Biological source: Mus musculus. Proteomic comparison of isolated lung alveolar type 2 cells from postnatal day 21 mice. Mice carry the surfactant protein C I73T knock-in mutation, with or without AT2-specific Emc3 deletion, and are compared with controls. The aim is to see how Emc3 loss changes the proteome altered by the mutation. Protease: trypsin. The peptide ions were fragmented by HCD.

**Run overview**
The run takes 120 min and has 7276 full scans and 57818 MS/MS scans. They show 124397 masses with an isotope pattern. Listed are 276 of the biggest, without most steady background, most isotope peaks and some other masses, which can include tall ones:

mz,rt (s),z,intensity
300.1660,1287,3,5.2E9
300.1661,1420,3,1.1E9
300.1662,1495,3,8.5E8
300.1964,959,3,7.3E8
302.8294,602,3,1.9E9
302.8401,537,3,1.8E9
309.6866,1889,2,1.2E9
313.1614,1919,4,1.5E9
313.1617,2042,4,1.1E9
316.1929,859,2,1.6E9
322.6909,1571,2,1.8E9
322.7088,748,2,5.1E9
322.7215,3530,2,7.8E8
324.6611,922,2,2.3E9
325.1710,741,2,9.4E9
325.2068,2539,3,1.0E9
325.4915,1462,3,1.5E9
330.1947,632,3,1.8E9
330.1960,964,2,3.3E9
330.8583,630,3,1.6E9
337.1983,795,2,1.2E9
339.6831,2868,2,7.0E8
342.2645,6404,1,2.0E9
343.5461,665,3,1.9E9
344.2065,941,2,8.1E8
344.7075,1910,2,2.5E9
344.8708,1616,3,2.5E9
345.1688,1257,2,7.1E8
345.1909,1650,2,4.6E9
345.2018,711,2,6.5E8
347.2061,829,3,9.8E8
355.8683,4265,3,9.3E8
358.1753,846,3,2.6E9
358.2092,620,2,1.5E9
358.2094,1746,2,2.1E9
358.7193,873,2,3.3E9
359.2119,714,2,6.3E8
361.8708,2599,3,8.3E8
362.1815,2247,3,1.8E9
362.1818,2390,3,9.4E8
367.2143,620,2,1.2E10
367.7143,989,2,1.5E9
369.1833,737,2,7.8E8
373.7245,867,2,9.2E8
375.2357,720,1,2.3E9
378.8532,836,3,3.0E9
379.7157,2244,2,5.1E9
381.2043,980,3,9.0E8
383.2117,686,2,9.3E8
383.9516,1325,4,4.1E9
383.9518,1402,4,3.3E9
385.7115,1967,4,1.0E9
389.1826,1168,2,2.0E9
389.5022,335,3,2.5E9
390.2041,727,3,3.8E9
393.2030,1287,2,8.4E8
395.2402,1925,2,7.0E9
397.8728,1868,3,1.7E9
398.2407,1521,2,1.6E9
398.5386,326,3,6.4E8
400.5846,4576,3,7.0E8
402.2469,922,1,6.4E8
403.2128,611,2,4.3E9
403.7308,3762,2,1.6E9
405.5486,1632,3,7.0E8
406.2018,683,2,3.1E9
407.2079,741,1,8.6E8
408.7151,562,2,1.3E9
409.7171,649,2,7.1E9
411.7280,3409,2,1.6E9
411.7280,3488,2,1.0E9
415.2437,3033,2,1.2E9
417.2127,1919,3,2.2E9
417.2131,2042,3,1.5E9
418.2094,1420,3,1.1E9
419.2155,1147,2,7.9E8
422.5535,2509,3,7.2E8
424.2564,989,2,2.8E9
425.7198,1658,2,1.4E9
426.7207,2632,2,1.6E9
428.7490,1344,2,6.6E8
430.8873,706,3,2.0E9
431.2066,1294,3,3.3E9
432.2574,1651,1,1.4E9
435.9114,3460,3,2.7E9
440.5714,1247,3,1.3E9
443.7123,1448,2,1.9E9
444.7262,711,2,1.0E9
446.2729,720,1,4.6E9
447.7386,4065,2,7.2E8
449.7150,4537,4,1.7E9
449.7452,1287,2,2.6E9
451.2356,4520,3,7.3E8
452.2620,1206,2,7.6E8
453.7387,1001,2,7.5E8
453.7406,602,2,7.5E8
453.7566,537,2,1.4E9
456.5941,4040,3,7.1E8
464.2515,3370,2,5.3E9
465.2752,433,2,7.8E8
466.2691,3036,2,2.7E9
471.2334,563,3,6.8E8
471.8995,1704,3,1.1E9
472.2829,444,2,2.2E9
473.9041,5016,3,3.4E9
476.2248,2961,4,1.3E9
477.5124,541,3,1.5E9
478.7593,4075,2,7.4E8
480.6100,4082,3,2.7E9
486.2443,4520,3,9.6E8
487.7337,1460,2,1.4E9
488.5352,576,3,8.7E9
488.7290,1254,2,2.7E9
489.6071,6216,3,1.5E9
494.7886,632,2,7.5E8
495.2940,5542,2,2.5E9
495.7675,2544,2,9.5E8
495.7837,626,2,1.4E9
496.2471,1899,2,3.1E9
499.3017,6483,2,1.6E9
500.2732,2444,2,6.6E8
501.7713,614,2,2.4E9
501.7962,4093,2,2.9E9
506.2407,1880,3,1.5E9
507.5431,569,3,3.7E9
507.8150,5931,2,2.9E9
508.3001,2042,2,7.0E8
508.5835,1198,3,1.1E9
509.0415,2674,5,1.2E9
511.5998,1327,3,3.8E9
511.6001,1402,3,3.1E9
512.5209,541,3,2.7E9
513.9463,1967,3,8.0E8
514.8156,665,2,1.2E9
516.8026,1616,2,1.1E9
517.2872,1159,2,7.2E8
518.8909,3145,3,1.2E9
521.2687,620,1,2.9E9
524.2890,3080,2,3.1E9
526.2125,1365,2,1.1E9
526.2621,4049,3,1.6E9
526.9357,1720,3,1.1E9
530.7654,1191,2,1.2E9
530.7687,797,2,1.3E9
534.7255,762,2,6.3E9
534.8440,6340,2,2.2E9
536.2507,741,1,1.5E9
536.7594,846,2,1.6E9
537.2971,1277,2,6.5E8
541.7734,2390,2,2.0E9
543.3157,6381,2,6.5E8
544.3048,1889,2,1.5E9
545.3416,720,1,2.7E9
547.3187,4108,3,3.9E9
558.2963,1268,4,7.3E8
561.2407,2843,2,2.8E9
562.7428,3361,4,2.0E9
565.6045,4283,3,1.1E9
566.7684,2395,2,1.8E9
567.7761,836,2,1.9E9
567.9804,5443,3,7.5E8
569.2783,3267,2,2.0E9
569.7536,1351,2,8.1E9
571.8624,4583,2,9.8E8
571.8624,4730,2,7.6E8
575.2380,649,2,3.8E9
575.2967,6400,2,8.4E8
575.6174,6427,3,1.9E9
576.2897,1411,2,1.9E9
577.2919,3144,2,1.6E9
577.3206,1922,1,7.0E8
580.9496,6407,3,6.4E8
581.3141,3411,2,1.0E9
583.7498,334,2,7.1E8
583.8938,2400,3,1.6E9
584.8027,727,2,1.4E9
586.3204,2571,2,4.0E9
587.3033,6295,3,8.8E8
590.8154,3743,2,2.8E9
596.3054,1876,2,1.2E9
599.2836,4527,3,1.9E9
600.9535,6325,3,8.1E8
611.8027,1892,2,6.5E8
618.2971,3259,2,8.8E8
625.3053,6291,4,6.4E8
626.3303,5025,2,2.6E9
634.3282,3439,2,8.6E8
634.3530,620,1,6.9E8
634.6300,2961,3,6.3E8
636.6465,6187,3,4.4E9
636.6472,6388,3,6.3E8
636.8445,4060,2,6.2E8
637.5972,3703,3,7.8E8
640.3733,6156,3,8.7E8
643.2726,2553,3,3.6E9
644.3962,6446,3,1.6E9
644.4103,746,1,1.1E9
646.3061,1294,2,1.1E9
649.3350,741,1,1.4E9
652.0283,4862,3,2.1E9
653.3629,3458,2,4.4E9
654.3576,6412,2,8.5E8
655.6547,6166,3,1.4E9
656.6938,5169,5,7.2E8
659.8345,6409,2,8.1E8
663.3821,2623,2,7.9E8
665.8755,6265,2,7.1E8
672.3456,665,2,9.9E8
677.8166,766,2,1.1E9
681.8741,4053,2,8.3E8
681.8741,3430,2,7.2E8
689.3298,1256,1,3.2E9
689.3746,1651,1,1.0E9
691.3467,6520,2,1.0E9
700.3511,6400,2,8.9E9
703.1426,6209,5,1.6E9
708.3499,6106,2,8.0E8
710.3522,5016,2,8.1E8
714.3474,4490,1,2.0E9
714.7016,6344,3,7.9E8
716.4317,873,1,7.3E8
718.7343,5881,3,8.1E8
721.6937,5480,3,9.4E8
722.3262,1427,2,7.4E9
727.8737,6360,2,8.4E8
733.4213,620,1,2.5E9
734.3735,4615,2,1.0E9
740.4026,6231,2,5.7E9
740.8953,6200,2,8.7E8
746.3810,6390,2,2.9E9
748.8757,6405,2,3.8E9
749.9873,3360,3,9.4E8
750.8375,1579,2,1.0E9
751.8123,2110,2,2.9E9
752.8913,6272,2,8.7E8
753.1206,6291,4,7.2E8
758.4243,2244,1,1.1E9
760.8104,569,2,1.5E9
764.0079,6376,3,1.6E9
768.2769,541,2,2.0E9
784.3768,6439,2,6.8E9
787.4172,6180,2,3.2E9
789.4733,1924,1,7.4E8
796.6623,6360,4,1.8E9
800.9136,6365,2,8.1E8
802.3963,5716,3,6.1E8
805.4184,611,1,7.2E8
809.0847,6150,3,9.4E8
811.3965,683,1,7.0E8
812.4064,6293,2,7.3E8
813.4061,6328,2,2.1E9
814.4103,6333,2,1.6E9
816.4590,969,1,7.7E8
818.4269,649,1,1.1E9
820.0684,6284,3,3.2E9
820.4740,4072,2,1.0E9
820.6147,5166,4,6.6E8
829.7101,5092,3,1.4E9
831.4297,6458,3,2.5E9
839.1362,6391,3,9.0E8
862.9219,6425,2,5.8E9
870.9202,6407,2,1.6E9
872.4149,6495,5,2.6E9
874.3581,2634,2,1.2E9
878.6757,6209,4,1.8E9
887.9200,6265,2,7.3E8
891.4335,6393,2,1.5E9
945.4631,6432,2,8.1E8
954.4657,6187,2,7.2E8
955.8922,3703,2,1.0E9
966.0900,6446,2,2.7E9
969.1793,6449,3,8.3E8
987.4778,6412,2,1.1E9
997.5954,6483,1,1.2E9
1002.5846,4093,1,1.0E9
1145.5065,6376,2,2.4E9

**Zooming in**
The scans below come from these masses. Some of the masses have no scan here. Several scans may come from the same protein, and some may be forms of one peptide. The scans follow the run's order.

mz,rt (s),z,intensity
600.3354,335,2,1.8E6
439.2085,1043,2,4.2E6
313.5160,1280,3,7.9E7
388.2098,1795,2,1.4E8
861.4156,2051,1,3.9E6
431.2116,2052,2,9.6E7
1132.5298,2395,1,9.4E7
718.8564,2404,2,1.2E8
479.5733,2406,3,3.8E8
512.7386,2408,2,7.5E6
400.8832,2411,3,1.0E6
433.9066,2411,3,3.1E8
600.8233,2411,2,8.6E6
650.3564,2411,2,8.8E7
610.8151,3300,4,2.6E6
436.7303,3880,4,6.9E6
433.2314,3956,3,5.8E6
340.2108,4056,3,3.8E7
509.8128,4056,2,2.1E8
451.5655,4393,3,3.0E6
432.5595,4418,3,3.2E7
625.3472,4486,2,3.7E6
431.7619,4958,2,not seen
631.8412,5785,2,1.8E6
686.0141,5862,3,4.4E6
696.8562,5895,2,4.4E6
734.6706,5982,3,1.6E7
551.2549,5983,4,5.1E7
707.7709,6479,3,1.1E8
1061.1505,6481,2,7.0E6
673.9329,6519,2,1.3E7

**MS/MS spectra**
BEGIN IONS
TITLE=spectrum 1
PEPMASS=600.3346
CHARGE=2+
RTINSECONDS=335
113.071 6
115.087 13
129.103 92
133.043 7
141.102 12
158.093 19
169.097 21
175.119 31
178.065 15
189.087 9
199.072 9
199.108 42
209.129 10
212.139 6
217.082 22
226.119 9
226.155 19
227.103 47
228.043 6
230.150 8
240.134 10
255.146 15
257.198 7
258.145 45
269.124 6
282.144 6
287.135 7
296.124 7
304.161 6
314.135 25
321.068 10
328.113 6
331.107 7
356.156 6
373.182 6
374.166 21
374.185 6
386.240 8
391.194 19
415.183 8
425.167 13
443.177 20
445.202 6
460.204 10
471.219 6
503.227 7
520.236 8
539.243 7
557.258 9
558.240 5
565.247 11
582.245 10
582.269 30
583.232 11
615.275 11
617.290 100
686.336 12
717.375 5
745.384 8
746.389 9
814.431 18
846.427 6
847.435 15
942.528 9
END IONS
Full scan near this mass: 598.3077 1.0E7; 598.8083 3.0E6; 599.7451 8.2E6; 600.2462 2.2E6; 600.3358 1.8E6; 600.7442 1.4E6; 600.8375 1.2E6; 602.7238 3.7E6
Ion assignments: 258.145 (y3), 226.155 (b2), 814.431 (b7), 686.336 (b6), 209.129 (b2-NH3), 240.134 (y3-H2O), 942.528 (b8), 386.240 (y4)
Match: KPTTEEKKPAA
ID confidence: probable, 90%
Also possible: none in contention
From: Large ribosomal subunit protein uL4 (Rpl4, Q9D8E6)

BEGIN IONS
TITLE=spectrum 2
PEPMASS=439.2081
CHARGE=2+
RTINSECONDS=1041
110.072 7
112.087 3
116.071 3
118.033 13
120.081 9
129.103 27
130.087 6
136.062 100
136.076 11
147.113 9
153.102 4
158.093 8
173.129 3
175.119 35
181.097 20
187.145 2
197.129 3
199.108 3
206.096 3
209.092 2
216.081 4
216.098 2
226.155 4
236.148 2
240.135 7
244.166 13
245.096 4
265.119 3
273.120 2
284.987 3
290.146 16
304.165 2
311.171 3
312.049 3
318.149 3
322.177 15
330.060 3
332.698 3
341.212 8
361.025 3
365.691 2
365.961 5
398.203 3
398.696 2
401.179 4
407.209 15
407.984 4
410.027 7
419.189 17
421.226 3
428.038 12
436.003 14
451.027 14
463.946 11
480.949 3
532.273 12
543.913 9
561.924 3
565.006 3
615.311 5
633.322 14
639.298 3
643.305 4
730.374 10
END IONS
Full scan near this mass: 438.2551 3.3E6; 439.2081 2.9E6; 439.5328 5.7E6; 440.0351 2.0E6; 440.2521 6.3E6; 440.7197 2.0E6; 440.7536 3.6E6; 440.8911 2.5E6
Ion assignments: 175.119 (y1), 181.097 (b2-CH4SO), 419.189 (y3), 290.146 (y2), 407.209 (parent-CH4SO++), 633.322 (y5), 532.273 (y4), 730.374 (y6), 158.093 (y1-NH3), 615.311 (y5-H2O), 401.179 (y3-H2O), 245.096 (b2), 112.087 (immonium R-NH3), 318.149 (a3), 639.298 (b6-CH4SO), 273.120 (y2-NH3), 365.691 (y6++)
Match: M[Oxidation]PTLEDR
ID confidence: confident, 99%
Also possible: none in contention
From: Cytochrome P450 2F2 (Cyp2f2, P33267)

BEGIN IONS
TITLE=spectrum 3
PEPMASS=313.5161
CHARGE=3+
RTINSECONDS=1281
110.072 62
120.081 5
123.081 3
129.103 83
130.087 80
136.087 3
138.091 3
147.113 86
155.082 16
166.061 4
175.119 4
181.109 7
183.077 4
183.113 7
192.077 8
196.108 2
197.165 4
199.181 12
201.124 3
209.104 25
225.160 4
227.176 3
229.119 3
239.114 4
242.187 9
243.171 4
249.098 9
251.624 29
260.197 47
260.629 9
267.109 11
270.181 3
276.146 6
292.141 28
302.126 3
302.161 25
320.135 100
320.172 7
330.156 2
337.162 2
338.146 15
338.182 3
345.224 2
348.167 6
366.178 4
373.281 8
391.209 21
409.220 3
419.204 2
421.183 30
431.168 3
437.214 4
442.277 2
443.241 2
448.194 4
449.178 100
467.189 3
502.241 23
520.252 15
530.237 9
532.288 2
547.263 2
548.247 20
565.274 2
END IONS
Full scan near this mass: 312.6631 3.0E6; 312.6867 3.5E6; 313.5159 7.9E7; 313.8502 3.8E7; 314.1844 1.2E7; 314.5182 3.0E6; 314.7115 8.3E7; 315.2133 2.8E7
Ion assignments: 320.135 (b3-H2O), 449.178 (b4-H2O), 147.113 (y1), 129.103 (y1-H2O), 130.087 (y1-NH3), 110.072 (immonium H), 260.197 (y2), 209.104 (AH internal), 548.247 (b5-H2O), 338.146 (b3), 199.181 (IL-CO internal), 267.109 (HE internal), 242.187 (y2-H2O), 249.098 (HE-H2O internal), 373.281 (y3), 181.109 (AH-CO internal), 348.167 (HEV-H2O internal), 183.077 (b2-H2O), 243.171 (y2-NH3), 437.214 (AHEV internal), 239.114 (HE-CO internal), 366.178 (HEV internal), 227.176 (IL internal), 467.189 (b4), 229.119 (EV internal), 201.124 (EV-CO internal)
Match: EAHEVILK
ID confidence: confident, 98%
Also possible: none in contention
From: Glutathione S-transferase theta-1 (Gstt1, Q64471)

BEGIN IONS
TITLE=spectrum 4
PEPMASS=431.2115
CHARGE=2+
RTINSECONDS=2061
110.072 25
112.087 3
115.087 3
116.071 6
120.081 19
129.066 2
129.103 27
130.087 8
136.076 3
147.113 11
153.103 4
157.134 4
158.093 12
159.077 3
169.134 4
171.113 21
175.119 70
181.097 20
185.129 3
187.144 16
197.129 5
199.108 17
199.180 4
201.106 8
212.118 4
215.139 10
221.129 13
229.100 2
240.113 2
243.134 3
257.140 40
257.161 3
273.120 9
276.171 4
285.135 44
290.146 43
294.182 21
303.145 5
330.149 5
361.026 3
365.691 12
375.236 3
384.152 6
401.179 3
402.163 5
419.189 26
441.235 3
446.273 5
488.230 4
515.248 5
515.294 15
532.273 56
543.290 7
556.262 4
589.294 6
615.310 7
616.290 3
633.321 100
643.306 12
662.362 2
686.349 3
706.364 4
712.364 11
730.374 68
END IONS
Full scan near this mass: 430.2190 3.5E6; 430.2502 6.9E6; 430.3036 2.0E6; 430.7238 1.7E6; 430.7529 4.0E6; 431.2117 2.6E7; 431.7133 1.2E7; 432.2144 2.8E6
Compared with scan 2, this peptide measures about 15.99 Da lighter. The peaks in common include scan 2's y1, y2, y3, y4, y5, y6 and y6++. Shifted by that mass: scan 2's b2 to 229.100.
Ion assignments: 633.321 (y5), 175.119 (y1), 730.374 (y6), 532.273 (y4), 290.146 (y2), 419.189 (y3), 171.113 (PT-CO internal), 181.097 (PT-H2O internal), 199.108 (PT internal), 187.144 (TL-CO internal), 158.093 (y1-NH3), 365.691 (y6++), 712.364 (y6-H2O), 215.139 (TL internal), 273.120 (y2-NH3), 201.106 (a2), 615.310 (y5-H2O), 402.163 (y3-NH3), 197.129 (TL-H2O internal), 330.149 (b3), 515.248 (y4-NH3), 556.262 (PTLED internal), 243.134 (LE internal), 616.290 (y5-NH3), 112.087 (immonium R-NH3), 401.179 (y3-H2O), 441.235 (PTLE internal), 229.100 (b2)
Match: MPTLEDR
ID confidence: confident, 99%
Also possible: none in contention
From: Cytochrome P450 2F2 (Cyp2f2, P33267)

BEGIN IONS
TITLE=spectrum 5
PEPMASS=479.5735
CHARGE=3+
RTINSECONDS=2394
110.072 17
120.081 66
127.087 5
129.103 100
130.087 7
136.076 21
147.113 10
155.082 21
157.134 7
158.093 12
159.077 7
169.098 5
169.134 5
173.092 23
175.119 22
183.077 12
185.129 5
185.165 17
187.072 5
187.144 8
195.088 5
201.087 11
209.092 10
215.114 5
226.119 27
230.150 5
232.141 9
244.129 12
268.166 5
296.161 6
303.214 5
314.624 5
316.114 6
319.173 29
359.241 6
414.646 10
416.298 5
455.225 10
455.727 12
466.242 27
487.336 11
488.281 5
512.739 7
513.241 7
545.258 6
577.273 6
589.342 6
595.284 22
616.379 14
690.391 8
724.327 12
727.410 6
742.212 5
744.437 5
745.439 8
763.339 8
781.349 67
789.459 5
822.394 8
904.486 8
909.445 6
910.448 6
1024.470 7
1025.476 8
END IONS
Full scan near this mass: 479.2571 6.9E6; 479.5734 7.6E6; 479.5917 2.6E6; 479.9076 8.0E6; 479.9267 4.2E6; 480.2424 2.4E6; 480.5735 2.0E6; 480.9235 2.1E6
Ion assignments: 781.349 (y7), 120.081 (immonium F), 319.173 (y3), 466.242 (y4), 173.092 (a2), 175.119 (y1), 595.284 (y5), 158.093 (y1-NH3), 183.077 (b2-H2O), 724.327 (y6), 455.727 (y8++ M+1), 244.129 (DK internal), 201.087 (b2), 455.225 (y8++), 232.141 (y2), 1025.476 (y9 M+1), 763.339 (y7-H2O), 1024.470 (y9), 513.241 (y9++ M+1), 512.739 (y9++), 157.134 (AL-CO internal), 159.077 (GE-CO internal), 316.114 (GEE internal), 577.273 (y5-H2O), 910.448 (y8 M+1), 909.445 (y8), 296.161 (b3-H2O), 215.114 (y2-NH3), 187.072 (GE internal), 185.129 (AL internal)
Match: EALVDKGEEFSGR
ID confidence: confident, 99%
Also possible: none in contention
From: Cytochrome P450 2F2 (Cyp2f2, P33267)

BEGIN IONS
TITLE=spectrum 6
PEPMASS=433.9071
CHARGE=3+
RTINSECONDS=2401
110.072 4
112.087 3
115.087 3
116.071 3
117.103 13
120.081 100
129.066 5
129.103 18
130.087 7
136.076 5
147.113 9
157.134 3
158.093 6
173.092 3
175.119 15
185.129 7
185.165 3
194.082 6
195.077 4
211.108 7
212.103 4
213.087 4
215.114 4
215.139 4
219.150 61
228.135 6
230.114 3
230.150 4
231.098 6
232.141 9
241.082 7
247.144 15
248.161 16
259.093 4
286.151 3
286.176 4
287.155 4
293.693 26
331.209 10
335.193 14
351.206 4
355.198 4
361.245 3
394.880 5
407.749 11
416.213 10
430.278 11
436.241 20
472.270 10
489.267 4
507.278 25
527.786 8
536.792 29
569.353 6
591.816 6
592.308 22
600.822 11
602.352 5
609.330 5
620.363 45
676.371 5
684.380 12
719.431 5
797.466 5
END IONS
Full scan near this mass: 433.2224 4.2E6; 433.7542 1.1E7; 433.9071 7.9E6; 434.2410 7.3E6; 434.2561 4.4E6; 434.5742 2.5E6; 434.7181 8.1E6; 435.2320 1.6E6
Ion assignments: 536.792 (y9++), 293.693 (y5++), 592.308 (y10-NH3++), 175.119 (y1), 684.380 (y6-NH3), 600.822 (y10++), 407.749 (y7++), 430.278 (y4), 472.270 (y8++), 331.209 (y3), 232.141 (y2), 527.786 (y9-H2O++), 211.108 (b2-NH3), 228.135 (b2), 569.353 (y5-NH3), 591.816 (y10-H2O++), 158.093 (y1-NH3), 797.466 (y7-NH3), 215.114 (y2-NH3), 351.206 (y6++), 112.087 (immonium R-NH3)
Match: VQEEIDRVVGR
ID confidence: confident, 99%
Also possible: none in contention
From: Cytochrome P450 2F2 (Cyp2f2, P33267) (or a close relative)
Likely interfering peptide: FVIATSTK/2 at m/z 433.75, with 147.113 (y1), 247.144 (b2), 248.161 (y2), 335.193 (y3), 436.241 (y4), 507.278 (y5), 620.363 (y6), 719.431 (y7)

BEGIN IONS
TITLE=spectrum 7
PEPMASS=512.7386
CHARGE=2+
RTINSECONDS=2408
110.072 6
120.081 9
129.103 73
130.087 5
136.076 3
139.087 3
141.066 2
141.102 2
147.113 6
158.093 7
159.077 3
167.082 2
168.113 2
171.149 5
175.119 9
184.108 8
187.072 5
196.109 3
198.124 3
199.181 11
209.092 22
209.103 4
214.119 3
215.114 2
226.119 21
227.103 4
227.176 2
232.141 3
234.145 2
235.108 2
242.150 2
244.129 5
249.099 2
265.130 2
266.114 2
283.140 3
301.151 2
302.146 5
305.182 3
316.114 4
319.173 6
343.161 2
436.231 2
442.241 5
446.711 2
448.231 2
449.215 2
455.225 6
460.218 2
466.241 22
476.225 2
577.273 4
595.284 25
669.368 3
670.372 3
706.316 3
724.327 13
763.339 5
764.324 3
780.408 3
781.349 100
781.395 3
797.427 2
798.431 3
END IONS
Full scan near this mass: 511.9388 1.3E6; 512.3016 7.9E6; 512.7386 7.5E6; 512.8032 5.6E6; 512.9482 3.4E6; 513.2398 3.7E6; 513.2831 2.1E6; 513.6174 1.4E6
Relative to scan 5, the neutral mass is about 412.24 Da lighter. Shared peaks include that scan's y1, y2, y3, y4, y5, y6, y7 and y8++.
Ion assignments: 781.349 (y7), 595.284 (y5), 466.241 (y4), 226.119 (b2-H2O), 724.327 (y6), 175.119 (y1), 120.081 (immonium F), 158.093 (y1-NH3), 319.173 (y3), 455.225 (y8++), 244.129 (b2), 763.339 (y7-H2O), 302.146 (y3-NH3), 187.072 (GE internal), 577.273 (y5-H2O), 227.103 (b2-NH3), 316.114 (GEE internal), 283.140 (b3-H2O), 159.077 (GE-CO internal), 764.324 (y7-NH3), 232.141 (y2), 449.215 (y4-NH3), 301.151 (b3), 448.231 (y4-H2O), 215.114 (y2-NH3), 235.108 (FS internal), 446.711 (y8-NH3++)
Match: DKGEEFSGR
ID confidence: confident, 99%
Also possible: none in contention
From: Cytochrome P450 2F2 (Cyp2f2, P33267)

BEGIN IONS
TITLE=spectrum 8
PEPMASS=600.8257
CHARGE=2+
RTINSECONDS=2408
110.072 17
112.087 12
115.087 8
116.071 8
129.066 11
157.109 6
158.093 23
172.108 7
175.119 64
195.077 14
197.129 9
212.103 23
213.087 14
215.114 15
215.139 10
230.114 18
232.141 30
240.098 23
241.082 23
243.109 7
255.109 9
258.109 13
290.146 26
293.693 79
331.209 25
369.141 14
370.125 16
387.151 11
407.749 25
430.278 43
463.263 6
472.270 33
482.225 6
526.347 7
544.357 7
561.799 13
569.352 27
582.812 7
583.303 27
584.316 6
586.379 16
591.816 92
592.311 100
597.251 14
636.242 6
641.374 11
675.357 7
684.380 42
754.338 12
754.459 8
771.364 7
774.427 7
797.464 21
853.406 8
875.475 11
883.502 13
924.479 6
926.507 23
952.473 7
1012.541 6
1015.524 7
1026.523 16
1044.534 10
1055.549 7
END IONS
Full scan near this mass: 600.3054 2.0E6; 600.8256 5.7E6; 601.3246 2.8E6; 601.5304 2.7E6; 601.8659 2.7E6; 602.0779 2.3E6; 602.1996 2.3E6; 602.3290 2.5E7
Relative to scan 6, this peptide measures about 99.06 Da lighter. The two peak together, so the shorter may have broken off the longer in the ion source. The peaks in common include that scan's y1, y2, y3, y4, y5++, y7++ and y8++.
Ion assignments: 592.311 (parent-NH3++), 591.816 (parent-H2O++), 293.693 (y5++), 175.119 (y1), 430.278 (y4), 684.380 (y6-NH3), 472.270 (y8++), 232.141 (y2), 569.352 (y5-NH3), 331.209 (y3), 407.749 (y7++), 158.093 (y1-NH3), 241.082 (b2-NH3), 926.507 (y8-NH3), 240.098 (b2-H2O), 797.464 (y7-NH3), 230.114 (a2), 586.379 (y5), 1026.523 (b9), 370.125 (b3-NH3), 215.114 (y2-NH3), 369.141 (b3-H2O), 597.251 (b5-H2O), 258.109 (b2), 754.338 (b6-NH3), 112.087 (immonium R-NH3), 387.151 (b3), 853.406 (b7-NH3), 952.473 (b8-NH3), 771.364 (b6), 1055.549 (y9-NH3), 482.225 (b4-H2O), 463.263 (y8-H2O++), 157.109 (y1-H2O)
Match: QEEIDRVVGR
ID confidence: probable, 90%
Also possible: none in contention
From: Cytochrome P450 2F2 (Cyp2f2, P33267) (or a close relative)

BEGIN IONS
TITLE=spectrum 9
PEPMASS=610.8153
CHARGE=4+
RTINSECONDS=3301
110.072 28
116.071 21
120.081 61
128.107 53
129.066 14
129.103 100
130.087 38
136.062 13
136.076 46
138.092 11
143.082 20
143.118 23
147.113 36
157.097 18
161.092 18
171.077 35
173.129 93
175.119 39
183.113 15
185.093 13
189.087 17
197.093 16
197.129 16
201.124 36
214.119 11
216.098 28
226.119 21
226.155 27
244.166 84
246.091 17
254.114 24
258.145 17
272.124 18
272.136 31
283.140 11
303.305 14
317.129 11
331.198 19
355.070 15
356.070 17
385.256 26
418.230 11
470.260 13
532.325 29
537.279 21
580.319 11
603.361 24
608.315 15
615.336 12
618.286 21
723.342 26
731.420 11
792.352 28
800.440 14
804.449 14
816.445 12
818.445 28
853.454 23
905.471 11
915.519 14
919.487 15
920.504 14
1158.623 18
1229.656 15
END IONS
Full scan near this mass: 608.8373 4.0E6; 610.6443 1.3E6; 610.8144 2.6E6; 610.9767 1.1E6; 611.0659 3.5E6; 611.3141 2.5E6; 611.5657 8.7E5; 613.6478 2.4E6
Ion assignments: 129.103 (y1-H2O), 173.129 (a2), 244.166 (y2), 120.081 (immonium F), 136.076 (immonium Y), 130.087 (y1-NH3), 147.113 (y1), 201.124 (b2), 226.155 (y2-H2O), 254.114 (SSP-H2O internal), 853.454 (y16++), 331.198 (y3), 1158.623 (y11), 157.097 (y3-H2O++), 272.124 (SSP internal), 183.113 (b2-H2O), 1229.656 (y12), 615.336 (y12++), 418.230 (y4), 905.471 (y9), 317.129 (NMA internal)
Match: VTSTTNMAYNKAPRPFGSVSSPK
ID confidence: probable, 90%
Also possible: none in contention
From: PDZ and LIM domain protein 5 (Pdlim5, Q8CI51)

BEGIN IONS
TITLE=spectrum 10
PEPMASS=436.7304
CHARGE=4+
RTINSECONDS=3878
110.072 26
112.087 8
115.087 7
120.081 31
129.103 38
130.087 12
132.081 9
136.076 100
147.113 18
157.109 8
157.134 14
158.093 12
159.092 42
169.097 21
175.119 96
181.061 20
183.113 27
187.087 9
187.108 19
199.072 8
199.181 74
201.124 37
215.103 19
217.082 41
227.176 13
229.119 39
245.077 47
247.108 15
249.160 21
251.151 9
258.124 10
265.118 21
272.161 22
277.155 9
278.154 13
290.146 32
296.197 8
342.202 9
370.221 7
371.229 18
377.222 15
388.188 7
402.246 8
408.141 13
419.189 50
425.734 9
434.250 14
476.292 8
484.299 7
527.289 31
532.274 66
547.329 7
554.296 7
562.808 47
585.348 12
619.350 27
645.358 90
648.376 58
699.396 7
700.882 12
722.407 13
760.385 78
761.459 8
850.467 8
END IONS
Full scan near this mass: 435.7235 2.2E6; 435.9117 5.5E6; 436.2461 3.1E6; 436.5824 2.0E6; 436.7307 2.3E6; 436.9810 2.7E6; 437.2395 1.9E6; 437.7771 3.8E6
Ion assignments: 136.076 (immonium Y), 175.119 (y1), 562.808 (y9++), 159.092 (immonium W), 527.289 (y8++), 619.350 (y10++), 110.072 (immonium H), 272.161 (TGL internal), 187.108 (a2), 215.103 (b2), 434.250 (y7++), 722.407 (y6-NH3), 408.141 (DEY internal), 700.882 (y11++), 158.093 (y1-NH3), 585.348 (y5-NH3), 425.734 (y7-NH3++), 112.087 (immonium R-NH3), 157.109 (y1-H2O), 850.467 (y7-NH3), 484.299 (y4-NH3), 554.296 (y9-NH3++), 370.221 (y6++)
Match: VDEYLAWQHTGLRR
ID confidence: confident, 99%
Also possible: none in contention
From: Glutathione S-transferase theta-1 (Gstt1, Q64471)

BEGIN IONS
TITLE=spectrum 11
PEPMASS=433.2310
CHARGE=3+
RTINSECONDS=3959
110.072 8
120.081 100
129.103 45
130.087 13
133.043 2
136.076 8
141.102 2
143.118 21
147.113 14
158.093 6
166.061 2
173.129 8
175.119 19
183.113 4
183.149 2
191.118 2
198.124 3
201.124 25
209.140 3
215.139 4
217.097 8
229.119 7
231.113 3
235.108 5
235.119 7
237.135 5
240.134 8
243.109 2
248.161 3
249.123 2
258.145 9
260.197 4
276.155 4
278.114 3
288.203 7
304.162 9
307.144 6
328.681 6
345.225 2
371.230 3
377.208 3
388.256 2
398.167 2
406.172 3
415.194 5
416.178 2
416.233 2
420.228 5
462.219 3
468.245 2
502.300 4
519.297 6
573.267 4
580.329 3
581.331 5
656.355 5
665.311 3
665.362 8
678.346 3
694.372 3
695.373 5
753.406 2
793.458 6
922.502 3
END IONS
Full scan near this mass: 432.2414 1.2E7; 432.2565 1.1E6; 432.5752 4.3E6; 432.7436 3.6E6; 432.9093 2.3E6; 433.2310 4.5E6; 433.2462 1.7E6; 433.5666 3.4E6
Ion assignments: 120.081 (immonium F), 129.103 (y1-H2O), 147.113 (y1), 130.087 (y1-NH3), 136.076 (immonium Y), 665.362 (y5), 793.458 (y6), 235.108 (a2), 502.300 (y4), 260.197 (y2), 922.502 (y7), 371.230 (y3-NH3), 406.172 (YNQ internal), 388.256 (y3)
Match: FDLEKYNQLK
ID confidence: confident, 99%
Also possible: none in contention
From: Calcium uniporter protein, mitochondrial (Mcu, Q3UMR5)

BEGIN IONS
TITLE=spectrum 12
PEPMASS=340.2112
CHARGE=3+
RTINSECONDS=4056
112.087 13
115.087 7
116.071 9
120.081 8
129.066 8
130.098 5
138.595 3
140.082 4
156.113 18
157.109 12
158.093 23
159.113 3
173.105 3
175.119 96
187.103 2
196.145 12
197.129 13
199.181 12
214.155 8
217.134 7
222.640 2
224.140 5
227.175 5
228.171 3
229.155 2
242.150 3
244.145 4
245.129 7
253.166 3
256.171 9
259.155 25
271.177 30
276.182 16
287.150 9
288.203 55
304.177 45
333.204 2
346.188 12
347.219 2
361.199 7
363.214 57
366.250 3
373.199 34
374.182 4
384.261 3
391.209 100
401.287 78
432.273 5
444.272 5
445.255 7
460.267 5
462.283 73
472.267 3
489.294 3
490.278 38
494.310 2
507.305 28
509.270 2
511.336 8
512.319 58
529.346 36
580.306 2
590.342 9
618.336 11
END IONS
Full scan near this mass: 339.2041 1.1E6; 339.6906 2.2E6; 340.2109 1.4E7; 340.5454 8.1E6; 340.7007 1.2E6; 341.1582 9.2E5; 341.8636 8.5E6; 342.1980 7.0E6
Ion assignments: 391.209 (b3), 175.119 (y1), 401.287 (y3), 462.283 (a4), 512.319 (y4-NH3), 363.214 (a3), 288.203 (y2), 304.177 (b2), 490.278 (b4), 529.346 (y4), 373.199 (b3-H2O), 271.177 (y2-NH3), 158.093 (y1-NH3), 276.182 (a2), 112.087 (immonium R-NH3), 157.109 (y1-H2O), 199.181 (IL-CO internal), 618.336 (b5), 590.342 (a5), 287.150 (b2-NH3), 120.081 (immonium F), 214.155 (QI-CO internal), 511.336 (y4-H2O), 227.175 (IL internal), 374.182 (b3-NH3), 242.150 (QI internal), 472.267 (b4-H2O), 384.261 (y3-NH3), 187.103 (b3-H2O++)
Match: RFSVQILR
ID confidence: confident, 99%
Also possible: none in contention
From: Cytochrome P450 2F2 (Cyp2f2, P33267)

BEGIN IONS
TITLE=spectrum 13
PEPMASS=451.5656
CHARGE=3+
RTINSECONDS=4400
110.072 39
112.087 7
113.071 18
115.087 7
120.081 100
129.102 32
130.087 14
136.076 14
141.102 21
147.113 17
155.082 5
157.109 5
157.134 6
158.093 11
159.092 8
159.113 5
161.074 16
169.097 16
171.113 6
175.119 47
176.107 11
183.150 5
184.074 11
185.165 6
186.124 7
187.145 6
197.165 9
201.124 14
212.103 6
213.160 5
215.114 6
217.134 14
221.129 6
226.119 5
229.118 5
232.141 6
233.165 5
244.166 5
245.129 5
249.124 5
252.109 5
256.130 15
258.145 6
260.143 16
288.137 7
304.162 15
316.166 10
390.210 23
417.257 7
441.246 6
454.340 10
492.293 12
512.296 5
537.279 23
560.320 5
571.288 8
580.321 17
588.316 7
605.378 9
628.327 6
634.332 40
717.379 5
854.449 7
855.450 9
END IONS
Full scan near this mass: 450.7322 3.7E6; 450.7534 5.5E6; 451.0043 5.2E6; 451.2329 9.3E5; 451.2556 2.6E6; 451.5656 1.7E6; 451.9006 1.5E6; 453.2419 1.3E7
Ion assignments: 120.081 (immonium F), 175.119 (y1), 634.332 (y6), 537.279 (y5), 390.210 (y4), 256.130 (b2-NH3), 158.093 (y1-NH3), 316.166 (PAF internal), 571.288 (b5-NH3), 588.316 (b5), 186.124 (b1), 112.087 (immonium R-NH3), 215.114 (y2-NH3), 441.246 (b4), 232.141 (y2), 221.129 (b4++), 157.109 (y1-H2O), 560.320 (a5)
Match: [Carbamidomethyl]-KSPAFMPFSAGR
ID confidence: likely, 65%
Also possible: K[Carbamidomethyl]SPAFMPFSAGR (unlikely, 25%)
The doubt is over which residue is modified.
From: Cytochrome P450 2F2 (Cyp2f2, P33267)

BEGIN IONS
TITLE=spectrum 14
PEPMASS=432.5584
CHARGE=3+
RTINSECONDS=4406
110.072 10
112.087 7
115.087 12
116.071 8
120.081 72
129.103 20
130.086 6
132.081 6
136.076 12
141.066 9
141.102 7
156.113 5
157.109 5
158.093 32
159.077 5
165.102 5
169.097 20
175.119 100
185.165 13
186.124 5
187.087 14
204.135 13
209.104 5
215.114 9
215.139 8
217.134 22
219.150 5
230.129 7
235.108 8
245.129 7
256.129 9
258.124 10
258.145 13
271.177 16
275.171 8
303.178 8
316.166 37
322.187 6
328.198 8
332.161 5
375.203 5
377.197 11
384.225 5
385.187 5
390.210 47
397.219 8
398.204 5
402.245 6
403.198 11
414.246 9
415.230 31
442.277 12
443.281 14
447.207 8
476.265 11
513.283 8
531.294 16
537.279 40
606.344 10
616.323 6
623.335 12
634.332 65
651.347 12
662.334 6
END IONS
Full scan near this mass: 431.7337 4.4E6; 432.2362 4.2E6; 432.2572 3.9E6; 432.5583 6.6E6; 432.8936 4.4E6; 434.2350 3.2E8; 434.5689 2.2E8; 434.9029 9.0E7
Ion assignments: 175.119 (y1), 120.081 (immonium F), 634.332 (y6), 390.210 (y4), 537.279 (y5), 316.166 (PAF internal), 158.093 (y1-NH3), 217.134 (PF-CO internal), 169.097 (PA internal), 531.294 (b5), 403.198 (SPAF internal), 141.066 (SA-H2O internal), 256.129 (SPA internal), 215.114 (y2-NH3), 303.178 (y3), 447.207 (PAFM internal), 513.283 (b5-H2O), 235.108 (FS internal), 112.087 (immonium R-NH3), 245.129 (PF internal), 141.102 (PA-CO internal), 662.334 (b6), 616.323 (y6-H2O), 159.077 (SA internal), 332.161 (PFS internal), 384.225 (b4), 157.109 (y1-H2O)
Match: KSPAFMPFSAGR
ID confidence: confident, 99%
Also possible: none in contention
From: Cytochrome P450 2F2 (Cyp2f2, P33267)

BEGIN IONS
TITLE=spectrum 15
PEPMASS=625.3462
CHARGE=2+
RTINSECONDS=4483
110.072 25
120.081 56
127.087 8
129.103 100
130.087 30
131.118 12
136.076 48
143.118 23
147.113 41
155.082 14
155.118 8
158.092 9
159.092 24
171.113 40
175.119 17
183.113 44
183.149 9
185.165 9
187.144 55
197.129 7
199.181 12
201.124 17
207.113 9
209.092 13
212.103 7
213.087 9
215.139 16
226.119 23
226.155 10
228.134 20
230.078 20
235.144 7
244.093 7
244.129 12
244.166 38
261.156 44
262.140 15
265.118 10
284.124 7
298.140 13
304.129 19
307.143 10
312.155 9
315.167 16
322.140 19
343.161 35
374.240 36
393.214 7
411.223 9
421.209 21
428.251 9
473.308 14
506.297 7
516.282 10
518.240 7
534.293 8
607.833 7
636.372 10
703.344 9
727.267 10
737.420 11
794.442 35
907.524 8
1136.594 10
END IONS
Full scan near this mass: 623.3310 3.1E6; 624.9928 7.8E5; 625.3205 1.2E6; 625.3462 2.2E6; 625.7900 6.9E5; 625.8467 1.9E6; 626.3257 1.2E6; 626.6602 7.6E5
Ion assignments: 129.103 (y1-H2O), 136.076 (immonium Y), 261.156 (y2), 147.113 (y1), 171.113 (b2), 374.240 (y3), 343.161 (b4), 794.442 (y7), 130.087 (y1-NH3), 143.118 (a2), 421.209 (GTYV internal), 230.078 (GGD internal), 228.134 (b3), 304.129 (GTY-H2O internal), 322.140 (GTY internal), 315.167 (a4), 473.308 (y4), 244.129 (y2-NH3), 737.420 (y6), 1136.594 (y11), 636.372 (y5), 907.524 (y8)
Match: LGGDLGTYVINK
ID confidence: confident, 99%
Also possible: none in contention
From: Frataxin, mitochondrial (Fxn, O35943)

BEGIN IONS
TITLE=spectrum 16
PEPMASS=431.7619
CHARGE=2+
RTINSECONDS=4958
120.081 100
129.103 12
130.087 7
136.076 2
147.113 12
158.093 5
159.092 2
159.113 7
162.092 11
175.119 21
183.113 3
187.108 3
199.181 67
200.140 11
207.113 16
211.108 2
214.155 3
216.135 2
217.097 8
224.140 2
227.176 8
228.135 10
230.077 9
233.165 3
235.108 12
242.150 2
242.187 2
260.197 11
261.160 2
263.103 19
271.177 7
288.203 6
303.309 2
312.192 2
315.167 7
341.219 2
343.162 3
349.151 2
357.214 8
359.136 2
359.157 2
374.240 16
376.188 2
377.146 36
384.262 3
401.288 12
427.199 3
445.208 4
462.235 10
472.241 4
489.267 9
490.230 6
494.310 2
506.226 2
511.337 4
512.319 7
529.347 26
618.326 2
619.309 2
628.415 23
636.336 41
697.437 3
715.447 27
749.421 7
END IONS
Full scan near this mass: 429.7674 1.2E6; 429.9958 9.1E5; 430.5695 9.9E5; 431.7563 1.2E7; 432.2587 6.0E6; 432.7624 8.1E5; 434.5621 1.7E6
Against scan 12, the neutral mass is about 156.10 Da lighter. Recurring here: that scan's y1, y2, y3 and y4. Shifted by that mass: scan 12's b3 to 235.108 (b2 here), b5 to 462.235 (b4 here).
Ion assignments: 120.081 (immonium F), 199.181 (IL-CO internal), 715.447 (y6), 529.347 (y4), 628.415 (y5), 175.119 (y1), 207.113 (a2), 235.108 (b2), 401.288 (y3), 200.140 (VQ-CO internal), 228.135 (VQ internal), 462.235 (b4), 217.097 (b2-H2O), 227.176 (IL internal), 159.113 (SV-CO internal), 315.167 (SVQ internal), 271.177 (y2-NH3), 512.319 (y4-NH3), 288.203 (y2), 158.093 (y1-NH3), 445.208 (b4-NH3), 511.337 (y4-H2O), 384.262 (y3-NH3), 214.155 (QI-CO internal), 187.108 (SV internal), 697.437 (y6-H2O), 341.219 (VQI internal), 242.150 (QI internal)
Match: FSVQILR
ID confidence: confident, 99%
Also possible: none in contention
From: Cytochrome P450 2F2 (Cyp2f2, P33267)

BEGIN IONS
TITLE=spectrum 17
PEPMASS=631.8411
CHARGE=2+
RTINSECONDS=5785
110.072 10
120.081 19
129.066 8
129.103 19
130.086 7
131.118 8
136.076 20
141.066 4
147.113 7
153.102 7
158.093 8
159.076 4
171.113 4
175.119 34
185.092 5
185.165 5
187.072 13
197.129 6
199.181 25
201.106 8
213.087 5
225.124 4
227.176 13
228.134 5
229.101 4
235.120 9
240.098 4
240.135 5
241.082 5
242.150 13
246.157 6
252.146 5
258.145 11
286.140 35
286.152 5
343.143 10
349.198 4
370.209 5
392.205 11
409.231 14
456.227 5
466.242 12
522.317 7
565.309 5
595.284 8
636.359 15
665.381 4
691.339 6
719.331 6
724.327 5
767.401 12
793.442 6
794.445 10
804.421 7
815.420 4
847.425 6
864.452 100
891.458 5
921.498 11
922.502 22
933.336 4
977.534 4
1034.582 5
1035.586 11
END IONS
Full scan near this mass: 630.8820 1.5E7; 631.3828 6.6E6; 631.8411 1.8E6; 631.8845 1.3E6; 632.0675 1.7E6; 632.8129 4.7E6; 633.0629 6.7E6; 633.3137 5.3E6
Ion assignments: 864.452 (y7), 286.140 (b3), 175.119 (y1), 636.359 (y5), 409.231 (y3), 187.072 (b2), 767.401 (y6), 258.145 (a3), 392.205 (y3-NH3), 343.143 (PMN internal), 110.072 (immonium H), 235.120 (PH internal), 158.093 (y1-NH3), 201.106 (PM-CO internal), 522.317 (y4), 847.425 (y7-NH3), 456.227 (IPMN internal), 228.134 (NL internal), 229.101 (PM internal), 977.534 (y8), 159.076 (a2)
Match: ADVIPMNLPHR
ID confidence: confident, 99%
Also possible: none in contention
From: Cytochrome P450 2F2 (Cyp2f2, P33267)

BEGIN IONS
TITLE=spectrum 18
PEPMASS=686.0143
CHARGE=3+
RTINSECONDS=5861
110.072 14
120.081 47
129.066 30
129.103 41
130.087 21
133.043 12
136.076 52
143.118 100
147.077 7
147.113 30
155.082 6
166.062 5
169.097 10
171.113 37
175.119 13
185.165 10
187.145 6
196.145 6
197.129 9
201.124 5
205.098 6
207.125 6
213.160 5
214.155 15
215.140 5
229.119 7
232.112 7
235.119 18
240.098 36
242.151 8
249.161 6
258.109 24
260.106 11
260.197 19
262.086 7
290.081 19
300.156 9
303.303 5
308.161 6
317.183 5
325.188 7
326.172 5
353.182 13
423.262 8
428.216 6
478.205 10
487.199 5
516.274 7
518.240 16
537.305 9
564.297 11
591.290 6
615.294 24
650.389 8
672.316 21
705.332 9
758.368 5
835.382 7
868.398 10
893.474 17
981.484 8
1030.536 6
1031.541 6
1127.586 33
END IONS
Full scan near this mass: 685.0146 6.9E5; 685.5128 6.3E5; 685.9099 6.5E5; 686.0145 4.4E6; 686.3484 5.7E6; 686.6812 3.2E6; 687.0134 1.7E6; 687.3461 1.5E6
Ion assignments: 143.118 (a2), 136.076 (immonium Y), 129.103 (y1-H2O), 171.113 (b2), 240.098 (EQ-H2O internal), 1127.586 (y9), 147.113 (y1), 258.109 (EQ internal), 130.087 (y1-NH3), 290.081 (C[Carbamidomethyl]E internal), 260.197 (y2), 235.119 (PH internal), 893.474 (y7), 214.155 (QI-CO internal), 110.072 (immonium H), 133.043 (immonium C(cam)), 564.297 (y9++), 260.106 (VC[Carbamidomethyl] internal), 185.165 (IV-CO internal), 478.205 (EPHN internal), 537.305 (y4), 705.332 (PHNEIN internal), 300.156 (b3), 650.389 (y5), 242.151 (QI internal), 423.262 (y3), 262.086 (C[Carbamidomethyl]E-CO internal), 232.112 (VC[Carbamidomethyl]-CO internal), 207.125 (PH-CO internal), 591.290 (PHNEI internal), 1031.541 (y8 M+1), 428.216 (b4), 1030.536 (y8), 213.160 (IV internal), 317.183 (y5-NH3++), 758.368 (y12++)
Match: GLEQIVC[Carbamidomethyl]EPHNEINYLK
ID confidence: confident, 99%
Also possible: none in contention
From: Integrin alpha-6 (Itga6, Q61739)

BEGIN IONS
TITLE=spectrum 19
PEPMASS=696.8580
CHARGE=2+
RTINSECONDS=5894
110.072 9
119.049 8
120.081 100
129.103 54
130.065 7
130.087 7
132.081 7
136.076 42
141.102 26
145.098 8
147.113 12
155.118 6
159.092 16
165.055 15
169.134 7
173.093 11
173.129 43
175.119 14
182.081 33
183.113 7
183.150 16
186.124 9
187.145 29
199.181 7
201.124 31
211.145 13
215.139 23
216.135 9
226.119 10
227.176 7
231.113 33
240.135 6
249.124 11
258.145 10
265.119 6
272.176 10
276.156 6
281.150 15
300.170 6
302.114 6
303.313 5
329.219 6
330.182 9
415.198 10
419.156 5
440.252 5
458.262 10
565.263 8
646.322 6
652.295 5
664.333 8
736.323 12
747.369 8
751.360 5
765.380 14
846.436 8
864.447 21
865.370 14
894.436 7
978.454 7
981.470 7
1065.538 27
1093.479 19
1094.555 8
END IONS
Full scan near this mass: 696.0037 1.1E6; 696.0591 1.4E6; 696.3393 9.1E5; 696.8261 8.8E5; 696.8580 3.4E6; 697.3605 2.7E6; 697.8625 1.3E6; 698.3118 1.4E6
Ion assignments: 120.081 (immonium F), 173.129 (a2), 136.076 (immonium Y), 182.081 (y1), 201.124 (b2), 864.447 (b8), 281.150 (y2), 765.380 (b7), 458.262 (b4), 747.369 (b7-H2O), 846.436 (b8-H2O), 1094.555 (b10-H2O), 183.113 (b2-H2O), 329.219 (b3), 440.252 (b4-H2O)
Match: LSKEYGSVFTVY
ID confidence: confident, 99%
Also possible: none in contention
From: Cytochrome P450 2F2 (Cyp2f2, P33267)

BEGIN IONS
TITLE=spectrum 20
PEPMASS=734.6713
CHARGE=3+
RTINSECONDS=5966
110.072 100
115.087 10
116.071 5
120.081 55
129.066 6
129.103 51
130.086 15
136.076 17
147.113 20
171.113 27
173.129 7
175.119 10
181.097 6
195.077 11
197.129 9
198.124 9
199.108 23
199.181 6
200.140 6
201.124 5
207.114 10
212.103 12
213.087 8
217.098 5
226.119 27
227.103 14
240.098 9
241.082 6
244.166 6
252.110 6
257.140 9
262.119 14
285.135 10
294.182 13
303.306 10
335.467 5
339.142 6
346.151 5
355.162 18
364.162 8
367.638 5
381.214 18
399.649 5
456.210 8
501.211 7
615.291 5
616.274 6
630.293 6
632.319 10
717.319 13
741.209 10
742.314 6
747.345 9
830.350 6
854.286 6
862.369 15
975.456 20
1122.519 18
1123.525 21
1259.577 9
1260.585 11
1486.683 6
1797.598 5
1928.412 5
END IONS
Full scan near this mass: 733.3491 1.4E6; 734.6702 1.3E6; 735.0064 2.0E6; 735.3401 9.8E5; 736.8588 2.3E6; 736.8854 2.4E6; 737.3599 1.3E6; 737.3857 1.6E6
Ion assignments: 110.072 (immonium H), 120.081 (immonium F), 129.103 (y1-H2O), 226.119 (PQ internal), 171.113 (a2), 199.108 (b2), 1123.525 (y9 M+1), 147.113 (y1), 975.456 (y8), 355.162 (PQE internal), 1122.519 (y9), 381.214 (y3), 130.086 (y1-NH3), 862.369 (y7), 227.103 (PE internal), 262.119 (FN internal), 717.319 (b6), 294.182 (y2), 212.103 (NP internal), 1260.585 (y10 M+1), 632.319 (y5), 285.135 (HF internal), 198.124 (PQ-CO internal), 747.345 (y6), 257.140 (HF-CO internal), 1259.577 (y10), 364.162 (PEH internal), 456.210 (b4), 616.274 (PQEFN internal), 339.142 (NHS internal), 181.097 (b2-H2O), 252.110 (NH internal), 630.293 (y10++), 346.151 (PEH-H2O internal), 615.291 (y5-NH3)
Match: TPQEFNPEHFLDDNHSFK
ID confidence: confident, 99%
Also possible: none in contention
From: Cytochrome P450 2F2 (Cyp2f2, P33267)

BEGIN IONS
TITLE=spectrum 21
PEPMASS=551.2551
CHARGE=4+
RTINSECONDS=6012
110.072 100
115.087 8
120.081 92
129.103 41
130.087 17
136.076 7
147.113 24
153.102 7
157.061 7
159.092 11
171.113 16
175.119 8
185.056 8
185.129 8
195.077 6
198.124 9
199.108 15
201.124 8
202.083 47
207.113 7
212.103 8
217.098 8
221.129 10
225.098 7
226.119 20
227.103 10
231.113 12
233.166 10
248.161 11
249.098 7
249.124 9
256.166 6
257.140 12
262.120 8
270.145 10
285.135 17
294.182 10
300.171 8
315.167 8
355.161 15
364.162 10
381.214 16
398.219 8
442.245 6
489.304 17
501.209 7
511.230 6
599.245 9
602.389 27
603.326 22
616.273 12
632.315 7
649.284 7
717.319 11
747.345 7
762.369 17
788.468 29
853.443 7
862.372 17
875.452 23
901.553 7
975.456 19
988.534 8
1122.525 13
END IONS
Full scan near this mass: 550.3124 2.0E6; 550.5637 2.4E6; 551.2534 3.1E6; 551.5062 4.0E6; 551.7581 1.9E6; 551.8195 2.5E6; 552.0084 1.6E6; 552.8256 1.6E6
The same neutral mass as scan 20, in a different charge state. Recurring here: scan 20's y1, y2, y3, y5, y6, y7, y8 and y9.
Ion assignments: 110.072 (immonium H), 120.081 (immonium F), 129.103 (y1-H2O), 147.113 (y1), 975.456 (y8), 130.087 (y1-NH3), 862.372 (y7), 171.113 (a2), 381.214 (y3), 355.161 (PQE internal), 199.108 (b2), 1122.525 (y9), 616.273 (PQEFN internal), 717.319 (b6), 294.182 (y2), 364.162 (PEH internal), 398.219 (HFL internal), 747.345 (y6), 632.315 (y5), 511.230 (PEHF internal)
Match: TPQEFNPEHFLDDNHSFK
ID confidence: confident, 99%
Also possible: none in contention
From: Cytochrome P450 2F2 (Cyp2f2, P33267)
Likely interfering peptide: SNIWLAAVTK/2 at m/z 551.82, with 202.083 (b2), 248.161 (y2), 315.167 (b3), 489.304 (y5), 602.389 (y6), 788.468 (y7), 901.553 (y8)

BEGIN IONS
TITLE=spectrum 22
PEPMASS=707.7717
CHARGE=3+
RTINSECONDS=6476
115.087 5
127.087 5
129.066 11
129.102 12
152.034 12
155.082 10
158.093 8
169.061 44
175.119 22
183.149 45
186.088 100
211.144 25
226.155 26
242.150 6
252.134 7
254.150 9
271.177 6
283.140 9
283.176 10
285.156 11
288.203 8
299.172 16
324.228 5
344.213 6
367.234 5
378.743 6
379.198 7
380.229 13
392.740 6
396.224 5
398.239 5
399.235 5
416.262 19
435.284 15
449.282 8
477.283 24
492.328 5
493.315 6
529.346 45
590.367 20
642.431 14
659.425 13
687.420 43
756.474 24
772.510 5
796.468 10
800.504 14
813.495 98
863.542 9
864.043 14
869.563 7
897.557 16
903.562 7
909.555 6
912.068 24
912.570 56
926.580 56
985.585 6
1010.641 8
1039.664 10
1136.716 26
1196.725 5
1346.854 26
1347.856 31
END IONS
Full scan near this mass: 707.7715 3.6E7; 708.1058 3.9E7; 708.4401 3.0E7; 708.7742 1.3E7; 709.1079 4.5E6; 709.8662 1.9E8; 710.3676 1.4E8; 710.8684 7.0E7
Ion assignments: 186.088 (b2), 813.495 (y7), 926.580 (y8), 529.346 (y4), 183.149 (LP-CO internal), 169.061 (b2-NH3), 1347.856 (y12 M+1), 1136.716 (y10), 1346.854 (y12), 226.155 (PK internal), 211.144 (LP internal), 756.474 (y6), 477.283 (PPGPK internal), 912.068 (y17++), 175.119 (y1), 590.367 (PGPKPL internal), 416.262 (y3), 299.172 (b3), 642.431 (y5), 864.043 (y16++ M+1), 380.229 (PGPK internal), 285.156 (LGN internal), 283.176 (GPK internal), 1039.664 (y9), 796.468 (y7-NH3), 155.082 (PG internal), 863.542 (y16++), 288.203 (y2), 158.093 (a2), 903.562 (y17-NH3++), 252.134 (PPG internal), 379.198 (b4-NH3), 271.177 (a3), 909.555 (y8-NH3), 985.585 (b10), 242.150 (QL internal), 378.743 (y6++), 399.235 (y3-NH3), 127.087 (PG-CO internal), 396.224 (b4), 398.239 (ILGN internal), 324.228 (LPI internal)
Match: GQLPPGPKPLPILGNLLQLR
ID confidence: confident, 99%
Also possible: none in contention
From: Cytochrome P450 2F2 (Cyp2f2, P33267)

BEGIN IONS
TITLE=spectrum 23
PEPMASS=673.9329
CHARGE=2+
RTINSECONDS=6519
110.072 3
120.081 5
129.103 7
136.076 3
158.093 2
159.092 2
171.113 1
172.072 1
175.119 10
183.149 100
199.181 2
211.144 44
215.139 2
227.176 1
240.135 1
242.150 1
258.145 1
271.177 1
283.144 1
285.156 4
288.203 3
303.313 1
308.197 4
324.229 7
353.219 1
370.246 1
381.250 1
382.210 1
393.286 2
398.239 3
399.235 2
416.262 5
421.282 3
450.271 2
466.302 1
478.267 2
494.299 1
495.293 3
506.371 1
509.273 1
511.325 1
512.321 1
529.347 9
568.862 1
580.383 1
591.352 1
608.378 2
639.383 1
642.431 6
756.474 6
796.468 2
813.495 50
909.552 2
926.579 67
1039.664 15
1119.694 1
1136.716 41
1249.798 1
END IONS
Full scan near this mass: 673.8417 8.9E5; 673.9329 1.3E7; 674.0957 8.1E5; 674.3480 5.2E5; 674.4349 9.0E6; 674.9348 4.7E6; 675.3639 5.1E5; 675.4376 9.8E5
Against scan 22, this peptide measures about 774.44 Da lighter. Shared peaks include that scan's y3, y4, y5, y6, y7, y8, y9 and y10. Moved by the same mass: that scan's b10 to 211.144 (b2 here).
Ion assignments: 183.149 (a2), 926.579 (y8), 813.495 (y7), 211.144 (b2), 1136.716 (y10), 1039.664 (y9), 175.119 (y1), 529.347 (y4), 324.229 (LPI internal), 756.474 (y6), 642.431 (y5), 416.262 (y3), 285.156 (LGN internal), 308.197 (b3), 398.239 (ILGN internal), 288.203 (y2), 421.282 (b4), 495.293 (PILGN internal), 909.552 (y8-NH3), 608.378 (PILGNL internal), 199.181 (IL-CO internal), 796.468 (y7-NH3), 158.093 (y1-NH3), 399.235 (y3-NH3), 393.286 (a4), 1119.694 (y10-NH3), 512.321 (y4-NH3), 242.150 (LQ internal), 381.250 (PILG internal), 1249.798 (y11), 172.072 (GN internal), 271.177 (y2-NH3), 227.176 (IL internal), 568.862 (y10++), 171.113 (LG internal)
Match: PLPILGNLLQLR
ID confidence: likely, 80%
Also possible: PLPLLGNLLQLR (unlikely, 15%)
The I/L forms fit the peaks equally well.
From: Cytochrome P450 2F2 (Cyp2f2, P33267) (or a close relative)

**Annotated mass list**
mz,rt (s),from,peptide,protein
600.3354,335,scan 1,KPTTEEKKPAA,Rpl4
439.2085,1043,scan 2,M[Oxidation]PTLEDR,Cyp2f2
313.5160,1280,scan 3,EAHEVILK,Gstt1
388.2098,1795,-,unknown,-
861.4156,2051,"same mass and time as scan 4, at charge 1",MPTLEDR,Cyp2f2
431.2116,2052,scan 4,MPTLEDR,Cyp2f2
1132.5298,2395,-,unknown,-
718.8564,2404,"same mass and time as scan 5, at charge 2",EALVDKGEEFSGR,Cyp2f2
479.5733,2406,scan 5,EALVDKGEEFSGR,Cyp2f2
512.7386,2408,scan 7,DKGEEFSGR,Cyp2f2
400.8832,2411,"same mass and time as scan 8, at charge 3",QEEIDRVVGR,Cyp2f2 (or a close relative)
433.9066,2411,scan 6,VQEEIDRVVGR,Cyp2f2 (or a close relative)
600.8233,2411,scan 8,QEEIDRVVGR,Cyp2f2 (or a close relative)
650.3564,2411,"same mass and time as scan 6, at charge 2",VQEEIDRVVGR,Cyp2f2 (or a close relative)
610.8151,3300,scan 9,VTSTTNMAYNKAPRPFGSVSSPK,Pdlim5
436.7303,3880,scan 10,VDEYLAWQHTGLRR,Gstt1
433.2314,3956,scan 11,FDLEKYNQLK,Mcu
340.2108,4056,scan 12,RFSVQILR,Cyp2f2
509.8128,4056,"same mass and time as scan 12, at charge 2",RFSVQILR,Cyp2f2
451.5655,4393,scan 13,[Carbamidomethyl]-KSPAFMPFSAGR (site uncertain),Cyp2f2
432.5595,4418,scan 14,KSPAFMPFSAGR,Cyp2f2
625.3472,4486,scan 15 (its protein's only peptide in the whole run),LGGDLGTYVINK,Fxn (rests on one peptide)
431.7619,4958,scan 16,FSVQILR,Cyp2f2
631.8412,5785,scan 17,ADVIPMNLPHR,Cyp2f2
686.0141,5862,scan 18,GLEQIVC[Carbamidomethyl]EPHNEINYLK,Itga6
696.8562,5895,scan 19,LSKEYGSVFTVY,Cyp2f2
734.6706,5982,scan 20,TPQEFNPEHFLDDNHSFK,Cyp2f2
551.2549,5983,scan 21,TPQEFNPEHFLDDNHSFK,Cyp2f2
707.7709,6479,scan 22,GQLPPGPKPLPILGNLLQLR,Cyp2f2
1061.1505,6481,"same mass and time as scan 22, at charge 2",GQLPPGPKPLPILGNLLQLR,Cyp2f2
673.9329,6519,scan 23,PLPILGNLLQLR (I or L uncertain),Cyp2f2 (or a close relative)

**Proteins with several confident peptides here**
- Scans 2, 4, 5, 6, 7, 8, 12, 13, 14, 16, 17, 19, 20, 21, 22 and 23: 13 peptides of Cytochrome P450 2F2 (Cyp2f2, P33267). These scans cover residues 28-47, 58-69, 86-98, 126-133, 324-334, 337-343, 360-370 and 404-433 of its 491 residues. 3 of the peptides could also come from a close relative.
- Scans 3 and 10: 2 peptides of Glutathione S-transferase theta-1 (Gstt1, Q64471). These scans cover residues 95-108 and 209-216 of its 240 residues.